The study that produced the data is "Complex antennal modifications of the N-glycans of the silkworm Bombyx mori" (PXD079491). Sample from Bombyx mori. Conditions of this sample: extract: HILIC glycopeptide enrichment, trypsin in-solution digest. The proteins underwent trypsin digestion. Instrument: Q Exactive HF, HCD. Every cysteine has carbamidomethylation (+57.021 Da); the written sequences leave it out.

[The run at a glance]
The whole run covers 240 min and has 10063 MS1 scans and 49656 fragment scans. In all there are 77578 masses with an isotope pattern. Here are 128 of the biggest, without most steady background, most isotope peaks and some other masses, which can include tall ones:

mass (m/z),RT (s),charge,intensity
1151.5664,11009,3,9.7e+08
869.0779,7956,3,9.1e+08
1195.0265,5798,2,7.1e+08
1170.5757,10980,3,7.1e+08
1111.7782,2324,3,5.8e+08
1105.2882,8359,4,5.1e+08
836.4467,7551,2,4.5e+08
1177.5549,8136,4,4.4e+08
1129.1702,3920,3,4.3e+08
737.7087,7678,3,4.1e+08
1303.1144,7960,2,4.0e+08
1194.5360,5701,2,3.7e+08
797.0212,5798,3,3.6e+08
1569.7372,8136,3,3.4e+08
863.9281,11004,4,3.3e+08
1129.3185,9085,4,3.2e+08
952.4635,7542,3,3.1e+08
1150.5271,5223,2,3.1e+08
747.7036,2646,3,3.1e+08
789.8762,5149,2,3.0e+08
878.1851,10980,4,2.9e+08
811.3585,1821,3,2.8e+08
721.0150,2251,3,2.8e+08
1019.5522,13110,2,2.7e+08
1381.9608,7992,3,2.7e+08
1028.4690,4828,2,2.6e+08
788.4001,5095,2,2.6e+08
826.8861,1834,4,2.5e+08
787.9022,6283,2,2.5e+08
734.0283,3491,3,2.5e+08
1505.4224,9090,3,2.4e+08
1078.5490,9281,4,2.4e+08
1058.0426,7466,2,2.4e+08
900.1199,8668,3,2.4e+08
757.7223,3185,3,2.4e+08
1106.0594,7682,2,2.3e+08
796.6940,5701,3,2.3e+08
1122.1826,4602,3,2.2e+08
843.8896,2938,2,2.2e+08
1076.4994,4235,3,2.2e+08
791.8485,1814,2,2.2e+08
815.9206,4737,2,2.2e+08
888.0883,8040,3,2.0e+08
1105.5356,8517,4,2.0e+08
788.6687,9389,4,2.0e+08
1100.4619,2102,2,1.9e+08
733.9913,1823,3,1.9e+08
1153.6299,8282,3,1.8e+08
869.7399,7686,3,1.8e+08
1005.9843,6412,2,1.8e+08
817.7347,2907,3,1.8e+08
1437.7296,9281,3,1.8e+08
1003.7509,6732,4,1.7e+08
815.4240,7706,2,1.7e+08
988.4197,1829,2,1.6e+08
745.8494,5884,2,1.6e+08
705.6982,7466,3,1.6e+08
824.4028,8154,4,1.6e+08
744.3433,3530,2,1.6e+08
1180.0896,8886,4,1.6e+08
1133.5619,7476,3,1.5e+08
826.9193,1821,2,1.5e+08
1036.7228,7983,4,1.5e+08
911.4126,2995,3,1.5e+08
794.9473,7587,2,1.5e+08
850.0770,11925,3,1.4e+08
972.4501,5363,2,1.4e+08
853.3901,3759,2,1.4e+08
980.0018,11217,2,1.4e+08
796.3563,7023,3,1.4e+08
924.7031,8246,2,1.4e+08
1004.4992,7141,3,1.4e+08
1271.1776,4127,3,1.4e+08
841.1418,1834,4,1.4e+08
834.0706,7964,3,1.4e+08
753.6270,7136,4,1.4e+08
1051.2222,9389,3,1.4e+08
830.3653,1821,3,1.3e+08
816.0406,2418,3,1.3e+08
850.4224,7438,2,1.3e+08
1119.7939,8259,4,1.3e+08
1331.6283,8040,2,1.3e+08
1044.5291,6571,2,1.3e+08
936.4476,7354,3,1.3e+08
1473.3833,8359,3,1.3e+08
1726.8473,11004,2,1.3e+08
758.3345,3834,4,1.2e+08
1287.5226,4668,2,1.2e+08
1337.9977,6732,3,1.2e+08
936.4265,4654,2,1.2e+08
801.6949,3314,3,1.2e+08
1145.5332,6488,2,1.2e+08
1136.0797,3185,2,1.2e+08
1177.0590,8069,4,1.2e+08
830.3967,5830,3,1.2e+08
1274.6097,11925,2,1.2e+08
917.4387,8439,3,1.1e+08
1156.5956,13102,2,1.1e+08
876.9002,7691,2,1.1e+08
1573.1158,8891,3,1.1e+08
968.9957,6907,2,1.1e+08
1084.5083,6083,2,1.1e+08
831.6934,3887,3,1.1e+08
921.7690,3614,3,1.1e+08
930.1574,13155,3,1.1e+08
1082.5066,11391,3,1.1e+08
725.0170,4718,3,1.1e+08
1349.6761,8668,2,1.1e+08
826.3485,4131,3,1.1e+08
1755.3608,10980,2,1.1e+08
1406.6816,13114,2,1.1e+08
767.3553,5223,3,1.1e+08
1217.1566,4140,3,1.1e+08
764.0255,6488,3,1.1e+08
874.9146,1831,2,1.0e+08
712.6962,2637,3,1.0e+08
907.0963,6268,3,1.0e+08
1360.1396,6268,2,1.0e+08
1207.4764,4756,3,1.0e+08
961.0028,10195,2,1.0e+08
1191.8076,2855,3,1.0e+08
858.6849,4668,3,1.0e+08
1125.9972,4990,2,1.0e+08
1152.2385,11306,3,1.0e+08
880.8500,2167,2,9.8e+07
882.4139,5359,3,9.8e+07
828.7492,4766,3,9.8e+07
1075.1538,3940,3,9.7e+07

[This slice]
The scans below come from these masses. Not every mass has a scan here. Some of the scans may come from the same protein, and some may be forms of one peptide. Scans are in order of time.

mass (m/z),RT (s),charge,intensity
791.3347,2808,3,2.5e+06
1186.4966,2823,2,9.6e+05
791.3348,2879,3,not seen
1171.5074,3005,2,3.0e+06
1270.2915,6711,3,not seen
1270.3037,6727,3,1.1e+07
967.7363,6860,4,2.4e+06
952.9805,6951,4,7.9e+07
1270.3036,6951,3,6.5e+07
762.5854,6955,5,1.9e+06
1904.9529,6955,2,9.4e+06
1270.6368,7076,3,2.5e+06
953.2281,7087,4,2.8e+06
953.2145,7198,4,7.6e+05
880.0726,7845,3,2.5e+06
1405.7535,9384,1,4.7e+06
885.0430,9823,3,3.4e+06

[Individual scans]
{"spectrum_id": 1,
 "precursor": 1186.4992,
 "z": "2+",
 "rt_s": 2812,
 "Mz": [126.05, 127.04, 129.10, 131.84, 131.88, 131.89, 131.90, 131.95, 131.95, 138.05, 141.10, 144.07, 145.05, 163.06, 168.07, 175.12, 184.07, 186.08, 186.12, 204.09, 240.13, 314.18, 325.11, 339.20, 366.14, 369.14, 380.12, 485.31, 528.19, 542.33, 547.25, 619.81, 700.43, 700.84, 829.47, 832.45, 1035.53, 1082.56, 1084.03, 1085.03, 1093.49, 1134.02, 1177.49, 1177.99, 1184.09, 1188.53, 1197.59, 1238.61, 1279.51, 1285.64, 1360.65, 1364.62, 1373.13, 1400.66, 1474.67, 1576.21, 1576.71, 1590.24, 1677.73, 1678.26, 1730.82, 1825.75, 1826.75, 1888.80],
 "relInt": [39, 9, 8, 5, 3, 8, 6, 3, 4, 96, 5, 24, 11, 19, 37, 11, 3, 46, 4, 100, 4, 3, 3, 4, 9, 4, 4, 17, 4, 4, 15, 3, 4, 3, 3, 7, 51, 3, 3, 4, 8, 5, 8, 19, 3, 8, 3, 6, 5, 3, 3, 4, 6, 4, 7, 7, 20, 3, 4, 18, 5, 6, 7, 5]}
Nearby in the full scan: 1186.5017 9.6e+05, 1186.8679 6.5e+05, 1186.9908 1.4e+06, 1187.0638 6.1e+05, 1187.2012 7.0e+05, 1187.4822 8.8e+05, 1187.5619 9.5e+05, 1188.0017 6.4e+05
Peak assignments: 175.12 = y1; 547.25 = y5; 1093.49 = b10; 1177.49 = precursor-H2O++; 1177.99 = precursor-NH3++; 1279.51 = y12; 1825.75 = b17; 1826.75 = b17 isotope
Best hit: NRFPSTSSTDENESGTDGEADR, 60%
Source protein: ACHI protein (100286758, C0KWE9), if the peptide is right

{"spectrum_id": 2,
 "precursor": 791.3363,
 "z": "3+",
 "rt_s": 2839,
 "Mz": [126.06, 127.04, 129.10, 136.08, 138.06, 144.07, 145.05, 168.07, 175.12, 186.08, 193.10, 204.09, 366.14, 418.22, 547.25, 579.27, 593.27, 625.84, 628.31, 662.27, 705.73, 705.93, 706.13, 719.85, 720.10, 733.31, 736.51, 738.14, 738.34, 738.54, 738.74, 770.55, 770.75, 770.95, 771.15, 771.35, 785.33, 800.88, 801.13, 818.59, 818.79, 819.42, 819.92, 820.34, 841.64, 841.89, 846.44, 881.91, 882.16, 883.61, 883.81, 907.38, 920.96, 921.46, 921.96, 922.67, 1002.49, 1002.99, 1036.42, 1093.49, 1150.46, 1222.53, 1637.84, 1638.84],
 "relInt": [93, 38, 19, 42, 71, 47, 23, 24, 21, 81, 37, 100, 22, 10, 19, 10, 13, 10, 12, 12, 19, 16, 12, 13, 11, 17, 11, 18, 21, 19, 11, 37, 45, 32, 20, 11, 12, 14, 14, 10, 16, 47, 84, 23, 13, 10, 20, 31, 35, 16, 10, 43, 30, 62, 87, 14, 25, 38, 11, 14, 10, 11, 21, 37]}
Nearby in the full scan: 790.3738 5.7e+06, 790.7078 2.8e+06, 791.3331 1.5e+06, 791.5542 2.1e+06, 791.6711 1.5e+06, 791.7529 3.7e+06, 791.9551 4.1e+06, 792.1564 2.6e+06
Peak assignments: 175.12 = y1; 418.22 = b3; 547.25 = y5; 662.27 = y6; 733.31 = b13++; 785.33 = precursor-H2O+++; 820.34 = y8; 907.38 = y9; 1036.42 = y10; 1093.49 = b10; 1150.46 = y11; 1222.53 = b11
Best hit: NRFPSTSSTDENESGTDGEADR, 90%
Source protein: ACHI protein (100286758, C0KWE9)

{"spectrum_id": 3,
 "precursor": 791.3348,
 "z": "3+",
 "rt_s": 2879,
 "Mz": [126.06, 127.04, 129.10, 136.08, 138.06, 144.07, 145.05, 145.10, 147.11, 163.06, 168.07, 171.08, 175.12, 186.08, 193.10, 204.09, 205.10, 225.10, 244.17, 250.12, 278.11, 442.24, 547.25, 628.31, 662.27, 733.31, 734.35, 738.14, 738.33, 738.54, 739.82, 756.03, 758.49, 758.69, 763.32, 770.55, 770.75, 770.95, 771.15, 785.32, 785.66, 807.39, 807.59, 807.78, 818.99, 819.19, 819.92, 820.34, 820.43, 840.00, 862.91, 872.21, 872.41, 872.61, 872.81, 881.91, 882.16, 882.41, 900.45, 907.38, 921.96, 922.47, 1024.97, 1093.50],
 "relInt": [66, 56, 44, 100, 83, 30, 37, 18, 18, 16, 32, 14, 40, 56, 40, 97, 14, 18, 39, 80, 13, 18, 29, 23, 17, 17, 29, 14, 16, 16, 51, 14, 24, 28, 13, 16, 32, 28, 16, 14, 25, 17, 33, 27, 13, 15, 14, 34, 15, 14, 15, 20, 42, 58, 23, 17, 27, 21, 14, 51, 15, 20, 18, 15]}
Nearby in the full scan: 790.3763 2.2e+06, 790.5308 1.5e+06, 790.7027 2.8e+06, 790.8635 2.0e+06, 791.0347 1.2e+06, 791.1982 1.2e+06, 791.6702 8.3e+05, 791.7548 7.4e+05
Same precursor as scan 2. Shared peaks include that scan's b10, b13++, y1, y5, y6, y8 and y9.
Peak assignments: 175.12 = y1; 547.25 = y5; 662.27 = y6; 733.31 = b13++; 763.32 = y7; 785.66 = precursor-NH3+++; 820.34 = y8; 907.38 = y9; 1093.50 = b10
Best hit: NRFPSTSSTDENESGTDGEADR, 90%
Source protein: ACHI protein (100286758, C0KWE9)

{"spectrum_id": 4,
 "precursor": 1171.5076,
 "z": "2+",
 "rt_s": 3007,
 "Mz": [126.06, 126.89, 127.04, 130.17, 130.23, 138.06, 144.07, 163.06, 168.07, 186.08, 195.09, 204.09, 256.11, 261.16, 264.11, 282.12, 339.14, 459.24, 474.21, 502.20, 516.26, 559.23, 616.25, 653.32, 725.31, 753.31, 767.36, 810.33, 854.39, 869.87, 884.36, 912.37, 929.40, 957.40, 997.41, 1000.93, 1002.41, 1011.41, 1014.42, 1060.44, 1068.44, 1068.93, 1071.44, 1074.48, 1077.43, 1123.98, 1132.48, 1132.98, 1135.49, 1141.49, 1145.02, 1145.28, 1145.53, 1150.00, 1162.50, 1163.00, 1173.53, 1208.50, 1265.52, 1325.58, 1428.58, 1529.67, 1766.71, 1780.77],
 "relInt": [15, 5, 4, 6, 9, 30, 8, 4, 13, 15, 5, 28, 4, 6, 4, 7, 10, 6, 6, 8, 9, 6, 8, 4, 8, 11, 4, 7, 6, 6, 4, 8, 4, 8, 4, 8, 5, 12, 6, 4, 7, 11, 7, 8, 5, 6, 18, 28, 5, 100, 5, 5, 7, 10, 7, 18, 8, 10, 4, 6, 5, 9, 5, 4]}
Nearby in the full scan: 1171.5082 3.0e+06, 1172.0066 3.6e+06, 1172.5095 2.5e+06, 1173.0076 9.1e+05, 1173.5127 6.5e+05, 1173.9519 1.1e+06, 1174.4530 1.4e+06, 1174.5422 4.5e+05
Peak assignments: -
Best hit: unidentified

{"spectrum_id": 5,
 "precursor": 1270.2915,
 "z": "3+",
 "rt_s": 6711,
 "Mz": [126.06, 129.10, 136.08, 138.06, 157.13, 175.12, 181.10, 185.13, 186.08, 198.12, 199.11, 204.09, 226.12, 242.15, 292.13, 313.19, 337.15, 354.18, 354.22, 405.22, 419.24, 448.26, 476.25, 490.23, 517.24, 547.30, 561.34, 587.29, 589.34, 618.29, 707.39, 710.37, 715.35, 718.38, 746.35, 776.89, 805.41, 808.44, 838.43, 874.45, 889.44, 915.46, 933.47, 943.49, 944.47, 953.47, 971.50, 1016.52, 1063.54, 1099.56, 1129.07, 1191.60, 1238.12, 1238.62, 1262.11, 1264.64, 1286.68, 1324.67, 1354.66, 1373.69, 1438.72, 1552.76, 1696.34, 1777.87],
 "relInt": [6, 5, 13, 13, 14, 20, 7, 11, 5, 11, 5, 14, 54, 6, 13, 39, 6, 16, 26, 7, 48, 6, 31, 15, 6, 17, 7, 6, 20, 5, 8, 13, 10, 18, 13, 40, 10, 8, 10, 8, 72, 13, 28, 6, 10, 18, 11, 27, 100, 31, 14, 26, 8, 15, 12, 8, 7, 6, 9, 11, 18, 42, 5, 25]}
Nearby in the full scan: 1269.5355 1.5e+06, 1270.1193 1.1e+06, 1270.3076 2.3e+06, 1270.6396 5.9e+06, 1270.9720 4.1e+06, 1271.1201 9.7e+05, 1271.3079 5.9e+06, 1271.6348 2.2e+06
Peak assignments: 136.08 = immonium Y; 157.13 = a2; 175.12 = y1; 181.10 = int. PT-H2O; 185.13 = b2; 198.12 = int. QP-CO; 199.11 = int. PT; 226.12 = int. QP; 242.15 = int. LQ; 292.13 = int. QY; 313.19 = b3; 354.18 = int. QPQ; 354.22 = int. PQK; 405.22 = int. LQY; 419.24 = y3; 448.26 = a4; 476.25 = b4; 490.23 = int. TYQP; 517.24 = int. YQPQ; 547.30 = y4; 561.34 = a5; 587.29 = int. PQPTY; 589.34 = b5; 618.29 = int. PQQTY; 707.39 = int. PQKPQQ; 710.37 = y5; 715.35 = int. PQPTYQ; 718.38 = b6; 746.35 = int. PQQTYQ; 776.89 = y12++; 805.41 = b7; 838.43 = y6; 889.44 = y14++; 915.46 = b8-H2O; 933.47 = b8; 943.49 = b16-H2O++; 944.47 = y15-H2O++; 953.47 = y15++; 1016.52 = b17++; 1063.54 = y8; 1129.07 = b19++; 1191.60 = y9; 1262.11 = y20++; 1264.64 = precursor-NH3+++; 1286.68 = b11; 1354.66 = y10; 1373.69 = b23++; 1438.72 = y23++; 1552.76 = y12; 1777.87 = y14
Best hit: ALQYIESQPQKPQQTYQPQPTYQPQQYQPFR, 99%
Source protein: Putative cuticle protein (BmorCPR32, C0H6M4)

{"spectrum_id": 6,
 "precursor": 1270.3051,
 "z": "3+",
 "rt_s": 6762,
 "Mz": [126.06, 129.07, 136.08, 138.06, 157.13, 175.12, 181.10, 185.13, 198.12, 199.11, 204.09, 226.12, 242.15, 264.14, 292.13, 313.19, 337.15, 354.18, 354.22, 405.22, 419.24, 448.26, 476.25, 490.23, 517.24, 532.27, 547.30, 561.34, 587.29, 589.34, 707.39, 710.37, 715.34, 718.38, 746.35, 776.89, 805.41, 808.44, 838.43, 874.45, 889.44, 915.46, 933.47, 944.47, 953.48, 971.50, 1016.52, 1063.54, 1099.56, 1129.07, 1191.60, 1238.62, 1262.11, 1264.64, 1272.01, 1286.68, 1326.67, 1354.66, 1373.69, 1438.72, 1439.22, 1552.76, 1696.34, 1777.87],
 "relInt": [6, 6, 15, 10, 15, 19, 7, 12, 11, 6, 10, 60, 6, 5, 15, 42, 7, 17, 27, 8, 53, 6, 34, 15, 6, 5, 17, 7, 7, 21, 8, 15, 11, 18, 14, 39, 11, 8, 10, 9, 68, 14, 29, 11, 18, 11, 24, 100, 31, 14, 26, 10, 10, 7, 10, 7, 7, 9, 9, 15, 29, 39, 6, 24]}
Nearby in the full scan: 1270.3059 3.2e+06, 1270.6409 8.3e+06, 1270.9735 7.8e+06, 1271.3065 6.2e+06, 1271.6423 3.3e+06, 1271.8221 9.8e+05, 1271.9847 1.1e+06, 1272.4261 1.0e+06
Same precursor as scan 5. Recurring here: that scan's y10, y12, y12++, y14, y14++, y15++, y20++ and y23++.
Peak assignments: 136.08 = immonium Y; 157.13 = a2; 175.12 = y1; 181.10 = int. PT-H2O; 185.13 = b2; 198.12 = int. QP-CO; 199.11 = int. PT; 226.12 = int. QP; 242.15 = int. LQ; 264.14 = int. QY-CO; 292.13 = int. QY; 313.19 = b3; 354.18 = int. QPQ; 354.22 = int. PQK; 405.22 = int. LQY; 419.24 = y3; 448.26 = a4; 476.25 = b4; 490.23 = int. TYQP; 517.24 = int. YQPQ; 532.27 = y8++; 547.30 = y4; 561.34 = a5; 587.29 = int. PQPTY; 589.34 = b5; 707.39 = int. PQKPQQ; 710.37 = y5; 715.34 = int. PQPTYQ; 718.38 = b6; 746.35 = int. PQQTYQ; 776.89 = y12++; 805.41 = b7; 838.43 = y6; 889.44 = y14++; 915.46 = b8-H2O; 933.47 = b8; 944.47 = y15-H2O++; 953.48 = y15++; 1016.52 = b17++; 1063.54 = y8; 1129.07 = b19++; 1191.60 = y9; 1262.11 = y20++; 1286.68 = b11; 1354.66 = y10; 1373.69 = b23++; 1438.72 = y23++; 1439.22 = y23++ isotope; 1552.76 = y12; 1777.87 = y14
Best hit: ALQYIESQPQKPQQTYQPQPTYQPQQYQPFR, 99%
Source protein: Putative cuticle protein (BmorCPR32, C0H6M4)

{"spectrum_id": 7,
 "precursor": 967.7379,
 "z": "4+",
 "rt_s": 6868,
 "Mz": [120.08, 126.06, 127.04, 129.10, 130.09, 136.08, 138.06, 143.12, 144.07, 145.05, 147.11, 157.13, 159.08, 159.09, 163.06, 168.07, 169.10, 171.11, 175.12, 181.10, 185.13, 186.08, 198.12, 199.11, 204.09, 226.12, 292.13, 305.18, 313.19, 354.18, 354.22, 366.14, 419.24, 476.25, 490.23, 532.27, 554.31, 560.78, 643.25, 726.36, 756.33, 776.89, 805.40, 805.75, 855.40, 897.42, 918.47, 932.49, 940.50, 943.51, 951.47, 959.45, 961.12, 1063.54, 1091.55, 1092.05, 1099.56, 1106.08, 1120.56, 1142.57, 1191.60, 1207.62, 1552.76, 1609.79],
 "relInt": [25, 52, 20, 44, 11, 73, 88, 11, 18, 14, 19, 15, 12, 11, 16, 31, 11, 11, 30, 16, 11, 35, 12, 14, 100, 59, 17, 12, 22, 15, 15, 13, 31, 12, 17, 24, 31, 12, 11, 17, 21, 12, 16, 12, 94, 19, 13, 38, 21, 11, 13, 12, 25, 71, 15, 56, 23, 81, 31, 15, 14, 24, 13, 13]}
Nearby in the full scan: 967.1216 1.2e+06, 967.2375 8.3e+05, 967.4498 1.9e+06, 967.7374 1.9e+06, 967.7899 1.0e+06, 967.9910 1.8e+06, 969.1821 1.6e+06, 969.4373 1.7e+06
Peak assignments: 120.08 = immonium F; 136.08 = immonium Y; 157.13 = a2; 185.13 = b2; 313.19 = b3; 476.25 = b4; 560.78 = y9++; 805.40 = y13++; 1120.56 = y9; 1609.79 = y13
Best hit: ALQYIESQPQKPQQTYQPQPTYQPQQYQPFRG at M+2, 45%
Source protein: Putative cuticle protein (BmorCPR32, C0H6M4), if the peptide is right

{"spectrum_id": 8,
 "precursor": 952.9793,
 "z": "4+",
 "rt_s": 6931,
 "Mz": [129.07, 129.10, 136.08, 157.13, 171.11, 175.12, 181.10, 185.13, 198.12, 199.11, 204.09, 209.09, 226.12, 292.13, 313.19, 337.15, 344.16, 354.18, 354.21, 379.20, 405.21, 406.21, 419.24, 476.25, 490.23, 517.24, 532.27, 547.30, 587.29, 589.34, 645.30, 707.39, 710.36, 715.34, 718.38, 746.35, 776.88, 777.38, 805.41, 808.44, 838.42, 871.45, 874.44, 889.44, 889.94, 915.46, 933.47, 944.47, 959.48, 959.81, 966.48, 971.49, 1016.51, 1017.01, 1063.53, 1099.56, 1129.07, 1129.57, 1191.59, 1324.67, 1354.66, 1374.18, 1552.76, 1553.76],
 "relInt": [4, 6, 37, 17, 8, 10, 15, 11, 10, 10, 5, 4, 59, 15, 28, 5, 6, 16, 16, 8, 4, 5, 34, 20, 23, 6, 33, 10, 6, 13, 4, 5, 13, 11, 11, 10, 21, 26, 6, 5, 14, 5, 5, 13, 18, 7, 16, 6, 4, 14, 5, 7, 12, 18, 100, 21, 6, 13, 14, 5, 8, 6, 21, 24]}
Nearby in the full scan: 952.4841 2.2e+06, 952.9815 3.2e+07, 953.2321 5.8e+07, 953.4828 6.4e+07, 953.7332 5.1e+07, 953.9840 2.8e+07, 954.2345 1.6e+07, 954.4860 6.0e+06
Same neutral mass as scan 6, at another charge, but 3 min later. Shared peaks include that scan's y6, y8, y8++, y9, y10, y12, y12++ and y14++.
Peak assignments: 136.08 = immonium Y; 157.13 = a2; 171.11 = int. PT-CO; 175.12 = y1; 181.10 = int. PT-H2O; 185.13 = b2; 198.12 = int. QP-CO; 199.11 = int. PT; 226.12 = int. QP; 292.13 = int. QY; 313.19 = b3; 354.18 = int. QPQ; 354.21 = int. PQK; 405.21 = int. LQY; 419.24 = y3; 476.25 = b4; 490.23 = int. TYQP; 517.24 = int. YQPQ; 532.27 = y8++; 547.30 = y4; 589.34 = b5; 645.30 = int. PQQYQ; 707.39 = int. PQKPQQ; 710.36 = y5; 715.34 = int. PQPTYQ; 718.38 = b6; 746.35 = int. PQQTYQ; 776.88 = y12++; 777.38 = y12++ isotope; 805.41 = b7; 838.42 = y6; 889.44 = y14++; 889.94 = y14++ isotope; 915.46 = b8-H2O; 933.47 = b8; 959.48 = y23+++; 959.81 = y23+++ isotope; 966.48 = y7; 1016.51 = b17++; 1017.01 = b17++ isotope; 1063.53 = y8; 1129.07 = b19++; 1129.57 = b19++ isotope; 1191.59 = y9; 1354.66 = y10; 1552.76 = y12; 1553.76 = y12 isotope
Best hit: ALQYIESQPQKPQQTYQPQPTYQPQQYQPFR, 99%
Source protein: Putative cuticle protein (BmorCPR32, C0H6M4)

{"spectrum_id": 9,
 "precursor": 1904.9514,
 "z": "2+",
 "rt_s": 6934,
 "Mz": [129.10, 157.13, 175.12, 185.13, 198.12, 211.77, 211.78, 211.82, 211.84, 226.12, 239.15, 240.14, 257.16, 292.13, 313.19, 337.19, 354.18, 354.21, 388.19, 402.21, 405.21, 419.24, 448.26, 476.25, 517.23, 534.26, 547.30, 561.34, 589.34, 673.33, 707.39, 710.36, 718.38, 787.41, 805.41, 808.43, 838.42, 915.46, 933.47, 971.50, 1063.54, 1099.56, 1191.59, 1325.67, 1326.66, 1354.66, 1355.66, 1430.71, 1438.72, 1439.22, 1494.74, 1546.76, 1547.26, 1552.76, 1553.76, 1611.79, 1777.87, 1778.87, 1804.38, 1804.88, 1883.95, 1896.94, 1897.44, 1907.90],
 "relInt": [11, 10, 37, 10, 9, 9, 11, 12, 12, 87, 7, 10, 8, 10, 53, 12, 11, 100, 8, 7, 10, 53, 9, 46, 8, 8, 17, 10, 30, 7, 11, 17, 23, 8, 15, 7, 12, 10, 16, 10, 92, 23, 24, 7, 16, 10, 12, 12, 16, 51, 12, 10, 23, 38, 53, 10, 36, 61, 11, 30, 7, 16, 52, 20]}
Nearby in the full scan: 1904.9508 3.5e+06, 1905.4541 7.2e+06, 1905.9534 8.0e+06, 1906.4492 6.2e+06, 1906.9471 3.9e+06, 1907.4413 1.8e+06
The same neutral mass as scan 8, in a different charge state and at about the same time. Recurring here: scan 8's y3, y4, y5, y6, y8, y9, y10 and y12.
Peak assignments: 157.13 = a2; 175.12 = y1; 185.13 = b2; 198.12 = int. QP-CO; 226.12 = int. QP; 257.16 = int. QK; 292.13 = int. QY; 313.19 = b3; 354.18 = int. QPQ; 354.21 = int. PQK; 402.21 = y3-NH3; 405.21 = int. LQY; 419.24 = y3; 448.26 = a4; 476.25 = b4; 534.26 = int. QYIE; 547.30 = y4; 561.34 = a5; 589.34 = b5; 707.39 = int. PQKPQQ; 710.36 = y5; 718.38 = b6; 787.41 = b7-H2O; 805.41 = b7; 838.42 = y6; 915.46 = b8-H2O; 933.47 = b8; 1063.54 = y8; 1191.59 = y9; 1354.66 = y10; 1355.66 = y10 isotope; 1438.72 = y23++; 1439.22 = y23++ isotope; 1552.76 = y12; 1553.76 = y12 isotope; 1777.87 = y14; 1778.87 = y14 isotope; 1804.38 = y29-NH3++; 1804.88 = y29-NH3++ isotope
Best hit: ALQYIESQPQKPQQTYQPQPTYQPQQYQPFR, 99%
Source protein: Putative cuticle protein (BmorCPR32, C0H6M4)

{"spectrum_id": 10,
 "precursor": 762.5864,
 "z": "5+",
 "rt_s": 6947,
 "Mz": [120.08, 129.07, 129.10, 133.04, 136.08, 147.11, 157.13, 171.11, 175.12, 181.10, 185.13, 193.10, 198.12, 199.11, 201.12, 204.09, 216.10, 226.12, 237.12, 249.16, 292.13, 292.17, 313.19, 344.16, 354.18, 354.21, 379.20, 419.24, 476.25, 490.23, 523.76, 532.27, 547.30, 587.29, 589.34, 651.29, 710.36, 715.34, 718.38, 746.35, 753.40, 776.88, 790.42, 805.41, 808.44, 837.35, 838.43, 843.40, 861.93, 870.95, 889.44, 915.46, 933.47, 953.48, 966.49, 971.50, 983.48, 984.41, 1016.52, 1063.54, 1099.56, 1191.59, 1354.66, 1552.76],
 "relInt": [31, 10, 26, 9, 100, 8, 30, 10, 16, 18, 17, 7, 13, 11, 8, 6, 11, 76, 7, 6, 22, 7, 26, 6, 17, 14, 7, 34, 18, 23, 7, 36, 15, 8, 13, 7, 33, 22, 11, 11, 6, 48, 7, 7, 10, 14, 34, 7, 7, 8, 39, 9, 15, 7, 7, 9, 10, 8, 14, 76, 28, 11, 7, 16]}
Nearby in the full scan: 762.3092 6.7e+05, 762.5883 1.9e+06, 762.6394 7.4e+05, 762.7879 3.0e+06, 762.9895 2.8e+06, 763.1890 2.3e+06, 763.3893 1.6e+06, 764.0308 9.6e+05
The same neutral mass as scan 6, at another charge, but 3 min later. Recurring here: scan 6's y6, y8, y8++, y9, y10, y12, y12++ and y14++.
Peak assignments: 120.08 = immonium F; 136.08 = immonium Y; 157.13 = a2; 171.11 = int. PT-CO; 175.12 = y1; 181.10 = int. PT-H2O; 185.13 = b2; 198.12 = int. QP-CO; 199.11 = int. PT; 216.10 = int. SQ; 226.12 = int. QP; 292.13 = int. QY; 313.19 = b3; 354.18 = int. QPQ; 354.21 = int. PQK; 419.24 = y3; 476.25 = b4; 490.23 = int. TYQP; 523.76 = y8-NH3++; 532.27 = y8++; 547.30 = y4; 587.29 = int. PQPTY; 589.34 = b5; 710.36 = y5; 715.34 = int. PQPTYQ; 718.38 = b6; 746.35 = int. PQQTYQ; 776.88 = y12++; 805.41 = b7; 838.43 = y6; 870.95 = b15++; 889.44 = y14++; 915.46 = b8-H2O; 933.47 = b8; 966.49 = y7; 1016.52 = b17++; 1063.54 = y8; 1191.59 = y9; 1354.66 = y10; 1552.76 = y12
Best hit: ALQYIESQPQKPQQTYQPQPTYQPQQYQPFR, 99%
Source protein: Putative cuticle protein (BmorCPR32, C0H6M4)

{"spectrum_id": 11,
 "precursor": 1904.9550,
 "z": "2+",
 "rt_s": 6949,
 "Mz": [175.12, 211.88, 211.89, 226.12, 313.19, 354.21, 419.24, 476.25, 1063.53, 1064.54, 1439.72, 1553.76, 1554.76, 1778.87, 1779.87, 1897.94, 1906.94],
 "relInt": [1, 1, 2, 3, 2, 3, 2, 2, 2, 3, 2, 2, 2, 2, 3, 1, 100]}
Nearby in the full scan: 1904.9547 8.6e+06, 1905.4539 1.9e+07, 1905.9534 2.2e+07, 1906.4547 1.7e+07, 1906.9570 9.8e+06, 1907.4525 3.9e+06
The same neutral mass as scan 10, at another charge and at about the same time. Shared peaks include scan 10's b3, b4, y1, y3 and y8.
Peak assignments: 175.12 = y1; 313.19 = b3; 419.24 = y3; 476.25 = b4; 1063.53 = y8
Best hit: ALQYIESQPQKPQQTYQPQPTYQPQQYQPFR, 60%
Source protein: Putative cuticle protein (BmorCPR32, C0H6M4), if the peptide is right

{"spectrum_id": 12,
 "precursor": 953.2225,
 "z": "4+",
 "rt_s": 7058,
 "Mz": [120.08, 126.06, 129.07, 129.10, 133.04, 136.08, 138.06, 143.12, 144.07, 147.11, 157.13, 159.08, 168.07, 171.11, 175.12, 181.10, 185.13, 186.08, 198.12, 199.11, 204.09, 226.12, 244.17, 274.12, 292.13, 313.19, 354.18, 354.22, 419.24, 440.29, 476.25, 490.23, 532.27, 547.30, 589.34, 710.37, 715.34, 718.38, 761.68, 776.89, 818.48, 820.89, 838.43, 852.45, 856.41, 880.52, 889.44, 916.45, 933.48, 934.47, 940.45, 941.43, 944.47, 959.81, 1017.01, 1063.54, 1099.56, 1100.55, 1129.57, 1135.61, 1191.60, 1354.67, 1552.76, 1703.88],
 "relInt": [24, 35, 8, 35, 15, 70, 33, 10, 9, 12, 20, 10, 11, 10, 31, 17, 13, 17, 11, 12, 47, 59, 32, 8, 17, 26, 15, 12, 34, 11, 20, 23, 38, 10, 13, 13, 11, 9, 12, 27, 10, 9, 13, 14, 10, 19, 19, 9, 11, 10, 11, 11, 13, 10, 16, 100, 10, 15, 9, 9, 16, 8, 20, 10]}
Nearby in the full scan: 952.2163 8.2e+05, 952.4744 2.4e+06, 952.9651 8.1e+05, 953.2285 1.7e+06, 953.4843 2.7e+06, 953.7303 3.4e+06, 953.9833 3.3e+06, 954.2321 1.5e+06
Peak assignments: 120.08 = immonium F; 136.08 = immonium Y; 157.13 = a2; 171.11 = int. PT-CO; 175.12 = y1; 181.10 = int. PT-H2O; 185.13 = b2; 198.12 = int. PQ-CO; 199.11 = int. PT; 226.12 = int. PQ; 292.13 = int. QY; 313.19 = b3; 354.18 = int. PQQ; 354.22 = int. PQK; 419.24 = y3; 476.25 = b4; 490.23 = int. TYQP; 532.27 = y8++; 547.30 = y4; 589.34 = b5; 710.37 = y5; 715.34 = int. PQPTYQ; 718.38 = b6; 776.89 = y12++; 838.43 = y6; 889.44 = y14++; 916.45 = b8-H2O; 934.47 = b8; 944.47 = b16-NH3++; 1017.01 = b17++; 1063.54 = y8; 1129.57 = b19++; 1191.60 = y9; 1354.67 = y10; 1552.76 = y12
Best hit: ALQYIESQ(+0.98)PQKPQQTYQPQPTYQPQQYQPFR, 30%; alternatively ALQYIESQPQKPQQ(+0.98)TYQPQPTYQPQQYQPFR, 15%; alternatively ALQYIESQPQKPQ(+0.98)QTYQPQPTYQPQQYQPFR, 15%; alternatively ALQYIESQPQKPQQTYQ(+0.98)PQPTYQPQQYQPFR, 15%
Source protein: Putative cuticle protein (BmorCPR32, C0H6M4), if the peptide is right

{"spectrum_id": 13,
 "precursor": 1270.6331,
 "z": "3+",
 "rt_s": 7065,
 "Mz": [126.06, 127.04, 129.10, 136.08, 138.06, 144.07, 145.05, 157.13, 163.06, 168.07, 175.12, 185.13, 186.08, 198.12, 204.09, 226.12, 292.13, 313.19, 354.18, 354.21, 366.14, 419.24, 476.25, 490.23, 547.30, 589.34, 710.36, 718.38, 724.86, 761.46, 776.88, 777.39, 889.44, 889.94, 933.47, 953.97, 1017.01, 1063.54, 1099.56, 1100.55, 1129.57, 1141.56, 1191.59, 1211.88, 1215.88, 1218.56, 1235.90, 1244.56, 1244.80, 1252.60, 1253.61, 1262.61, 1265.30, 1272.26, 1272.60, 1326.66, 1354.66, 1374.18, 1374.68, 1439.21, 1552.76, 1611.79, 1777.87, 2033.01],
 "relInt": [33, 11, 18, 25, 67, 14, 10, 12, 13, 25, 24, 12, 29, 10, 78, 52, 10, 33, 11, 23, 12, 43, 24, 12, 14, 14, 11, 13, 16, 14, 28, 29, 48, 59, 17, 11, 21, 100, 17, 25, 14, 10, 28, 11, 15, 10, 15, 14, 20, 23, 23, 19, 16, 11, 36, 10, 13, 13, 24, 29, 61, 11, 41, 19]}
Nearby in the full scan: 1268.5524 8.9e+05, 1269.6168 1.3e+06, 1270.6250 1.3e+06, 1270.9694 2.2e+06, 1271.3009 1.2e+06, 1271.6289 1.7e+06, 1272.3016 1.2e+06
Relative to scan 10, this peptide measures about 0.98 Da heavier. The peaks in common include that scan's y4, y5, y8, y9, y10, y12, y12++ and y14++. Shifted by that mass, divided by the ion's charge: scan 10's b17++ to 1017.01.
Peak assignments: 136.08 = immonium Y; 157.13 = a2; 175.12 = y1; 185.13 = b2; 198.12 = int. QP-CO; 226.12 = int. QP; 292.13 = int. QY; 313.19 = b3; 354.18 = int. QPQ; 354.21 = int. PQK; 419.24 = y3; 476.25 = b4; 490.23 = int. QPTY; 547.30 = y4; 589.34 = b5; 710.36 = y5; 718.38 = b6; 776.88 = y12++; 777.39 = y12++ isotope; 889.44 = y14++; 889.94 = y14++ isotope; 933.47 = b8; 953.97 = y15++; 1017.01 = b17++; 1063.54 = y8; 1129.57 = b19++; 1141.56 = b10-NH3; 1191.59 = y9; 1253.61 = y20-H2O++; 1262.61 = y20++; 1326.66 = y21++; 1354.66 = y10; 1374.18 = b23++; 1374.68 = b23++ isotope; 1439.21 = y23++; 1552.76 = y12; 1777.87 = y14; 2033.01 = b17
Best hit: ALQYIESQPQKPQQTYQ(+0.98)PQPTYQPQQYQPFR, 55%; alternatively ALQYIESQPQKPQQ(+0.98)TYQPQPTYQPQQYQPFR, 25%; alternatively ALQYIESQPQKPQ(+0.98)QTYQPQPTYQPQQYQPFR, 20%
Source protein: Putative cuticle protein (BmorCPR32, C0H6M4)

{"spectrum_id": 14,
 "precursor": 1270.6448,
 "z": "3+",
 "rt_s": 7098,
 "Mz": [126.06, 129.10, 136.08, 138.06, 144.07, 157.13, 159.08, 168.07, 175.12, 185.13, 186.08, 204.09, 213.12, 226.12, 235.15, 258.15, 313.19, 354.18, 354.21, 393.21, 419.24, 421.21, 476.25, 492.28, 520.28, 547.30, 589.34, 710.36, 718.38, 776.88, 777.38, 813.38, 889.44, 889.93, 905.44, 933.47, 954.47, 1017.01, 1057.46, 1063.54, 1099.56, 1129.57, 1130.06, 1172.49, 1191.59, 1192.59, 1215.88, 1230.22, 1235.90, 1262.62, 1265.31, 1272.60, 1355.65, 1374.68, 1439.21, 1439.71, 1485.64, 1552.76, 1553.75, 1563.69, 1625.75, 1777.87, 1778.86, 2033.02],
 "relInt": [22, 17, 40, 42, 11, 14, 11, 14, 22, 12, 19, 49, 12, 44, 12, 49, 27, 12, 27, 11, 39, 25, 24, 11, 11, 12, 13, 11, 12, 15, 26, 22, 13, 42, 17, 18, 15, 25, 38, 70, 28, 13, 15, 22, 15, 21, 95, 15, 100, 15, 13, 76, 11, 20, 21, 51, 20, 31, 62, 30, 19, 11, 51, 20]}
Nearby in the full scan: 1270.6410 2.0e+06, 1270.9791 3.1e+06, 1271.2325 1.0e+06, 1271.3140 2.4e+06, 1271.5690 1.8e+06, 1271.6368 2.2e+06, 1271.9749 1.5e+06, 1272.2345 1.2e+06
Peak assignments: 136.08 = immonium Y; 157.13 = a2; 175.12 = y1; 185.13 = b2; 313.19 = b3; 354.18 = int. QPQ; 354.21 = int. PQK; 419.24 = y3; 476.25 = b4; 547.30 = y4; 589.34 = b5; 710.36 = y5; 718.38 = b6; 777.38 = y12++; 889.93 = y14++; 933.47 = b8; 1063.54 = y8; 1192.59 = y9; 1262.62 = y20++; 1355.65 = y10; 1439.21 = y23++; 1439.71 = y23++ isotope; 1553.75 = y12; 1778.86 = y14
Best hit: ALQYIESQPQKPQQTYQPQPTYQ(+0.98)PQQYQPFR, 25%; alternatively ALQYIESQPQKPQQTYQPQ(+0.98)PTYQPQQYQPFR, 20%; alternatively ALQYIESQPQKPQQTYQ(+0.98)PQPTYQPQQYQPFR, 15%; alternatively ALQYIESQPQKPQQ(+0.98)TYQPQPTYQPQQYQPFR, 15%
Source protein: Putative cuticle protein (BmorCPR32, C0H6M4), if the peptide is right

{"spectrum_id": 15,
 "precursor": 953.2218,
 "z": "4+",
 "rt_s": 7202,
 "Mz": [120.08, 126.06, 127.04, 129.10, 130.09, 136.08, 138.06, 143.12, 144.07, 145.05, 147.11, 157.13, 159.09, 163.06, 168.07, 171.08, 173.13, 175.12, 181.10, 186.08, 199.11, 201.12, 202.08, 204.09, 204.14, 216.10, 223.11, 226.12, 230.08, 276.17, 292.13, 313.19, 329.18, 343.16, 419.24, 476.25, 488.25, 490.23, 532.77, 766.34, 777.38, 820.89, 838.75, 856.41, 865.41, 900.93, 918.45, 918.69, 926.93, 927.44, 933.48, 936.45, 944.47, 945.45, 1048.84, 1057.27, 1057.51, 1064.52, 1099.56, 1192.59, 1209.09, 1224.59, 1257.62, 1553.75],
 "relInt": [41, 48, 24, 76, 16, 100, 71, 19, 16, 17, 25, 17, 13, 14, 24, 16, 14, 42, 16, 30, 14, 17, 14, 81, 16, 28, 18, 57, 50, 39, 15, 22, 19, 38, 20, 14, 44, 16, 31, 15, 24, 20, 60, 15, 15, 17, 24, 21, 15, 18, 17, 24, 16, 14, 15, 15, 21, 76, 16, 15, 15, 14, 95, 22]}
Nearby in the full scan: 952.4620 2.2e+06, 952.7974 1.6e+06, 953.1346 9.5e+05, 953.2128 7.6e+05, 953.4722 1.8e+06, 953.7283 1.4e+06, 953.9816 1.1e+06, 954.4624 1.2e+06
Peak assignments: 120.08 = immonium F; 136.08 = immonium Y; 157.13 = a2; 175.12 = y1; 313.19 = b3; 419.24 = y3; 476.25 = b4; 490.23 = int. TYQP; 532.77 = y8++; 777.38 = y12++; 933.48 = b8; 945.45 = y15-NH3++; 1064.52 = y8; 1192.59 = y9; 1553.75 = y12
Best hit: ALQYIESQPQKPQQTYQPQPTYQPQQ(+0.98)YQPFR, 30%; alternatively ALQYIESQPQKPQQTYQPQPTYQPQ(+0.98)QYQPFR, 30%; alternatively ALQYIESQPQKPQQTYQPQPTYQPQQYQ(+0.98)PFR, 30%
Source protein: Putative cuticle protein (BmorCPR32, C0H6M4)

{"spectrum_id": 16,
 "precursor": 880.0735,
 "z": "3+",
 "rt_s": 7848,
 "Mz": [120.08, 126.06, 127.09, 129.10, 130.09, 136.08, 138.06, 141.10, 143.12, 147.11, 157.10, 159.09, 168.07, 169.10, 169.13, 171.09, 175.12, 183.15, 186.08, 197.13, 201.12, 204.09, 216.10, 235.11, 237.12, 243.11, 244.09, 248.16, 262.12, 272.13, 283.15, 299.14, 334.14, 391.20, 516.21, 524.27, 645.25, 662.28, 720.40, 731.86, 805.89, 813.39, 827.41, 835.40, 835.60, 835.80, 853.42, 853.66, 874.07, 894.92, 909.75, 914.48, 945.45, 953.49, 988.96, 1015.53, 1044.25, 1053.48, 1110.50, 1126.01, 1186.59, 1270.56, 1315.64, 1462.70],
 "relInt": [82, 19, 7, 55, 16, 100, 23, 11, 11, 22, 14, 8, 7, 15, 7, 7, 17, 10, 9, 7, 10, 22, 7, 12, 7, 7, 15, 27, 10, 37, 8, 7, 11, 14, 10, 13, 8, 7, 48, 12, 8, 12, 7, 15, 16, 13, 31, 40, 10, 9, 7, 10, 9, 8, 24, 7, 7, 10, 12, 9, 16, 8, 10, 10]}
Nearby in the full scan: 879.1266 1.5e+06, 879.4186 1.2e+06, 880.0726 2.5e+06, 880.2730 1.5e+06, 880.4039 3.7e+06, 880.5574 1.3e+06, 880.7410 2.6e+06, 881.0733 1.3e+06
Peak assignments: 120.08 = immonium F; 129.10 = a2; 130.09 = y1-NH3; 136.08 = immonium Y; 147.11 = y1; 157.10 = b2; 169.13 = int. PV-CO; 197.13 = int. PV; 216.10 = int. NT; 244.09 = int. NE; 248.16 = y2; 262.12 = int. FN; 272.13 = b3; 334.14 = int. FEG; 516.21 = b5-NH3; 524.27 = y4; 645.25 = b6-NH3; 662.28 = b6; 720.40 = y6; 731.86 = y13++; 813.39 = y14++; 874.07 = precursor-H2O+++; 894.92 = y15++; 914.48 = y8; 945.45 = y16++; 988.96 = y17++; 1015.53 = y9; 1053.48 = y18++; 1110.50 = y19++; 1186.59 = y11; 1315.64 = y12; 1462.70 = y13
Best hit: VGDFNESTYYFEGNTGHPVFETK, 99%
Source protein: Beta-ureidopropionase (101737692, A0A8R1WJ61)

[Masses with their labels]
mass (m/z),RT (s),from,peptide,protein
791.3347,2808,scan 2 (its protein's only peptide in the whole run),NRFPSTSSTDENESGTDGEADR,ACHI protein (C0KWE9) (rests on one peptide)
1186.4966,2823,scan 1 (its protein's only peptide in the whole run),NRFPSTSSTDENESGTDGEADR (uncertain),"ACHI protein (C0KWE9), if the peptide is right (rests on one peptide)"
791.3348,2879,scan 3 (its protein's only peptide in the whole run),NRFPSTSSTDENESGTDGEADR,ACHI protein (C0KWE9) (rests on one peptide)
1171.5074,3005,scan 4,unassigned,-
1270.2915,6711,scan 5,ALQYIESQPQKPQQTYQPQPTYQPQQYQPFR,BmorCPR32
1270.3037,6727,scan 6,ALQYIESQPQKPQQTYQPQPTYQPQQYQPFR,BmorCPR32
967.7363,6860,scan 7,ALQYIESQPQKPQQTYQPQPTYQPQQYQPFRG at M+2 (only a guess),"BmorCPR32, if the peptide is right"
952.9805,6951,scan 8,ALQYIESQPQKPQQTYQPQPTYQPQQYQPFR,BmorCPR32
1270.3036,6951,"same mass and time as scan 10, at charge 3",ALQYIESQPQKPQQTYQPQPTYQPQQYQPFR,BmorCPR32
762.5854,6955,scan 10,ALQYIESQPQKPQQTYQPQPTYQPQQYQPFR,BmorCPR32
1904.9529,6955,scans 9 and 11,ALQYIESQPQKPQQTYQPQPTYQPQQYQPFR,BmorCPR32
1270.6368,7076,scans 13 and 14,ALQYIESQPQKPQQTYQ(+0.98)PQPTYQPQQYQPFR (site uncertain),BmorCPR32
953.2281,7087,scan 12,ALQYIESQ(+0.98)PQKPQQTYQPQPTYQPQQYQPFR (only a guess),"BmorCPR32, if the peptide is right"
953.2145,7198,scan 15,ALQYIESQPQKPQQTYQPQPTYQPQQ(+0.98)YQPFR (site uncertain),BmorCPR32
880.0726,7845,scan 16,VGDFNESTYYFEGNTGHPVFETK,Beta-ureidopropionase (A0A8R1WJ61)
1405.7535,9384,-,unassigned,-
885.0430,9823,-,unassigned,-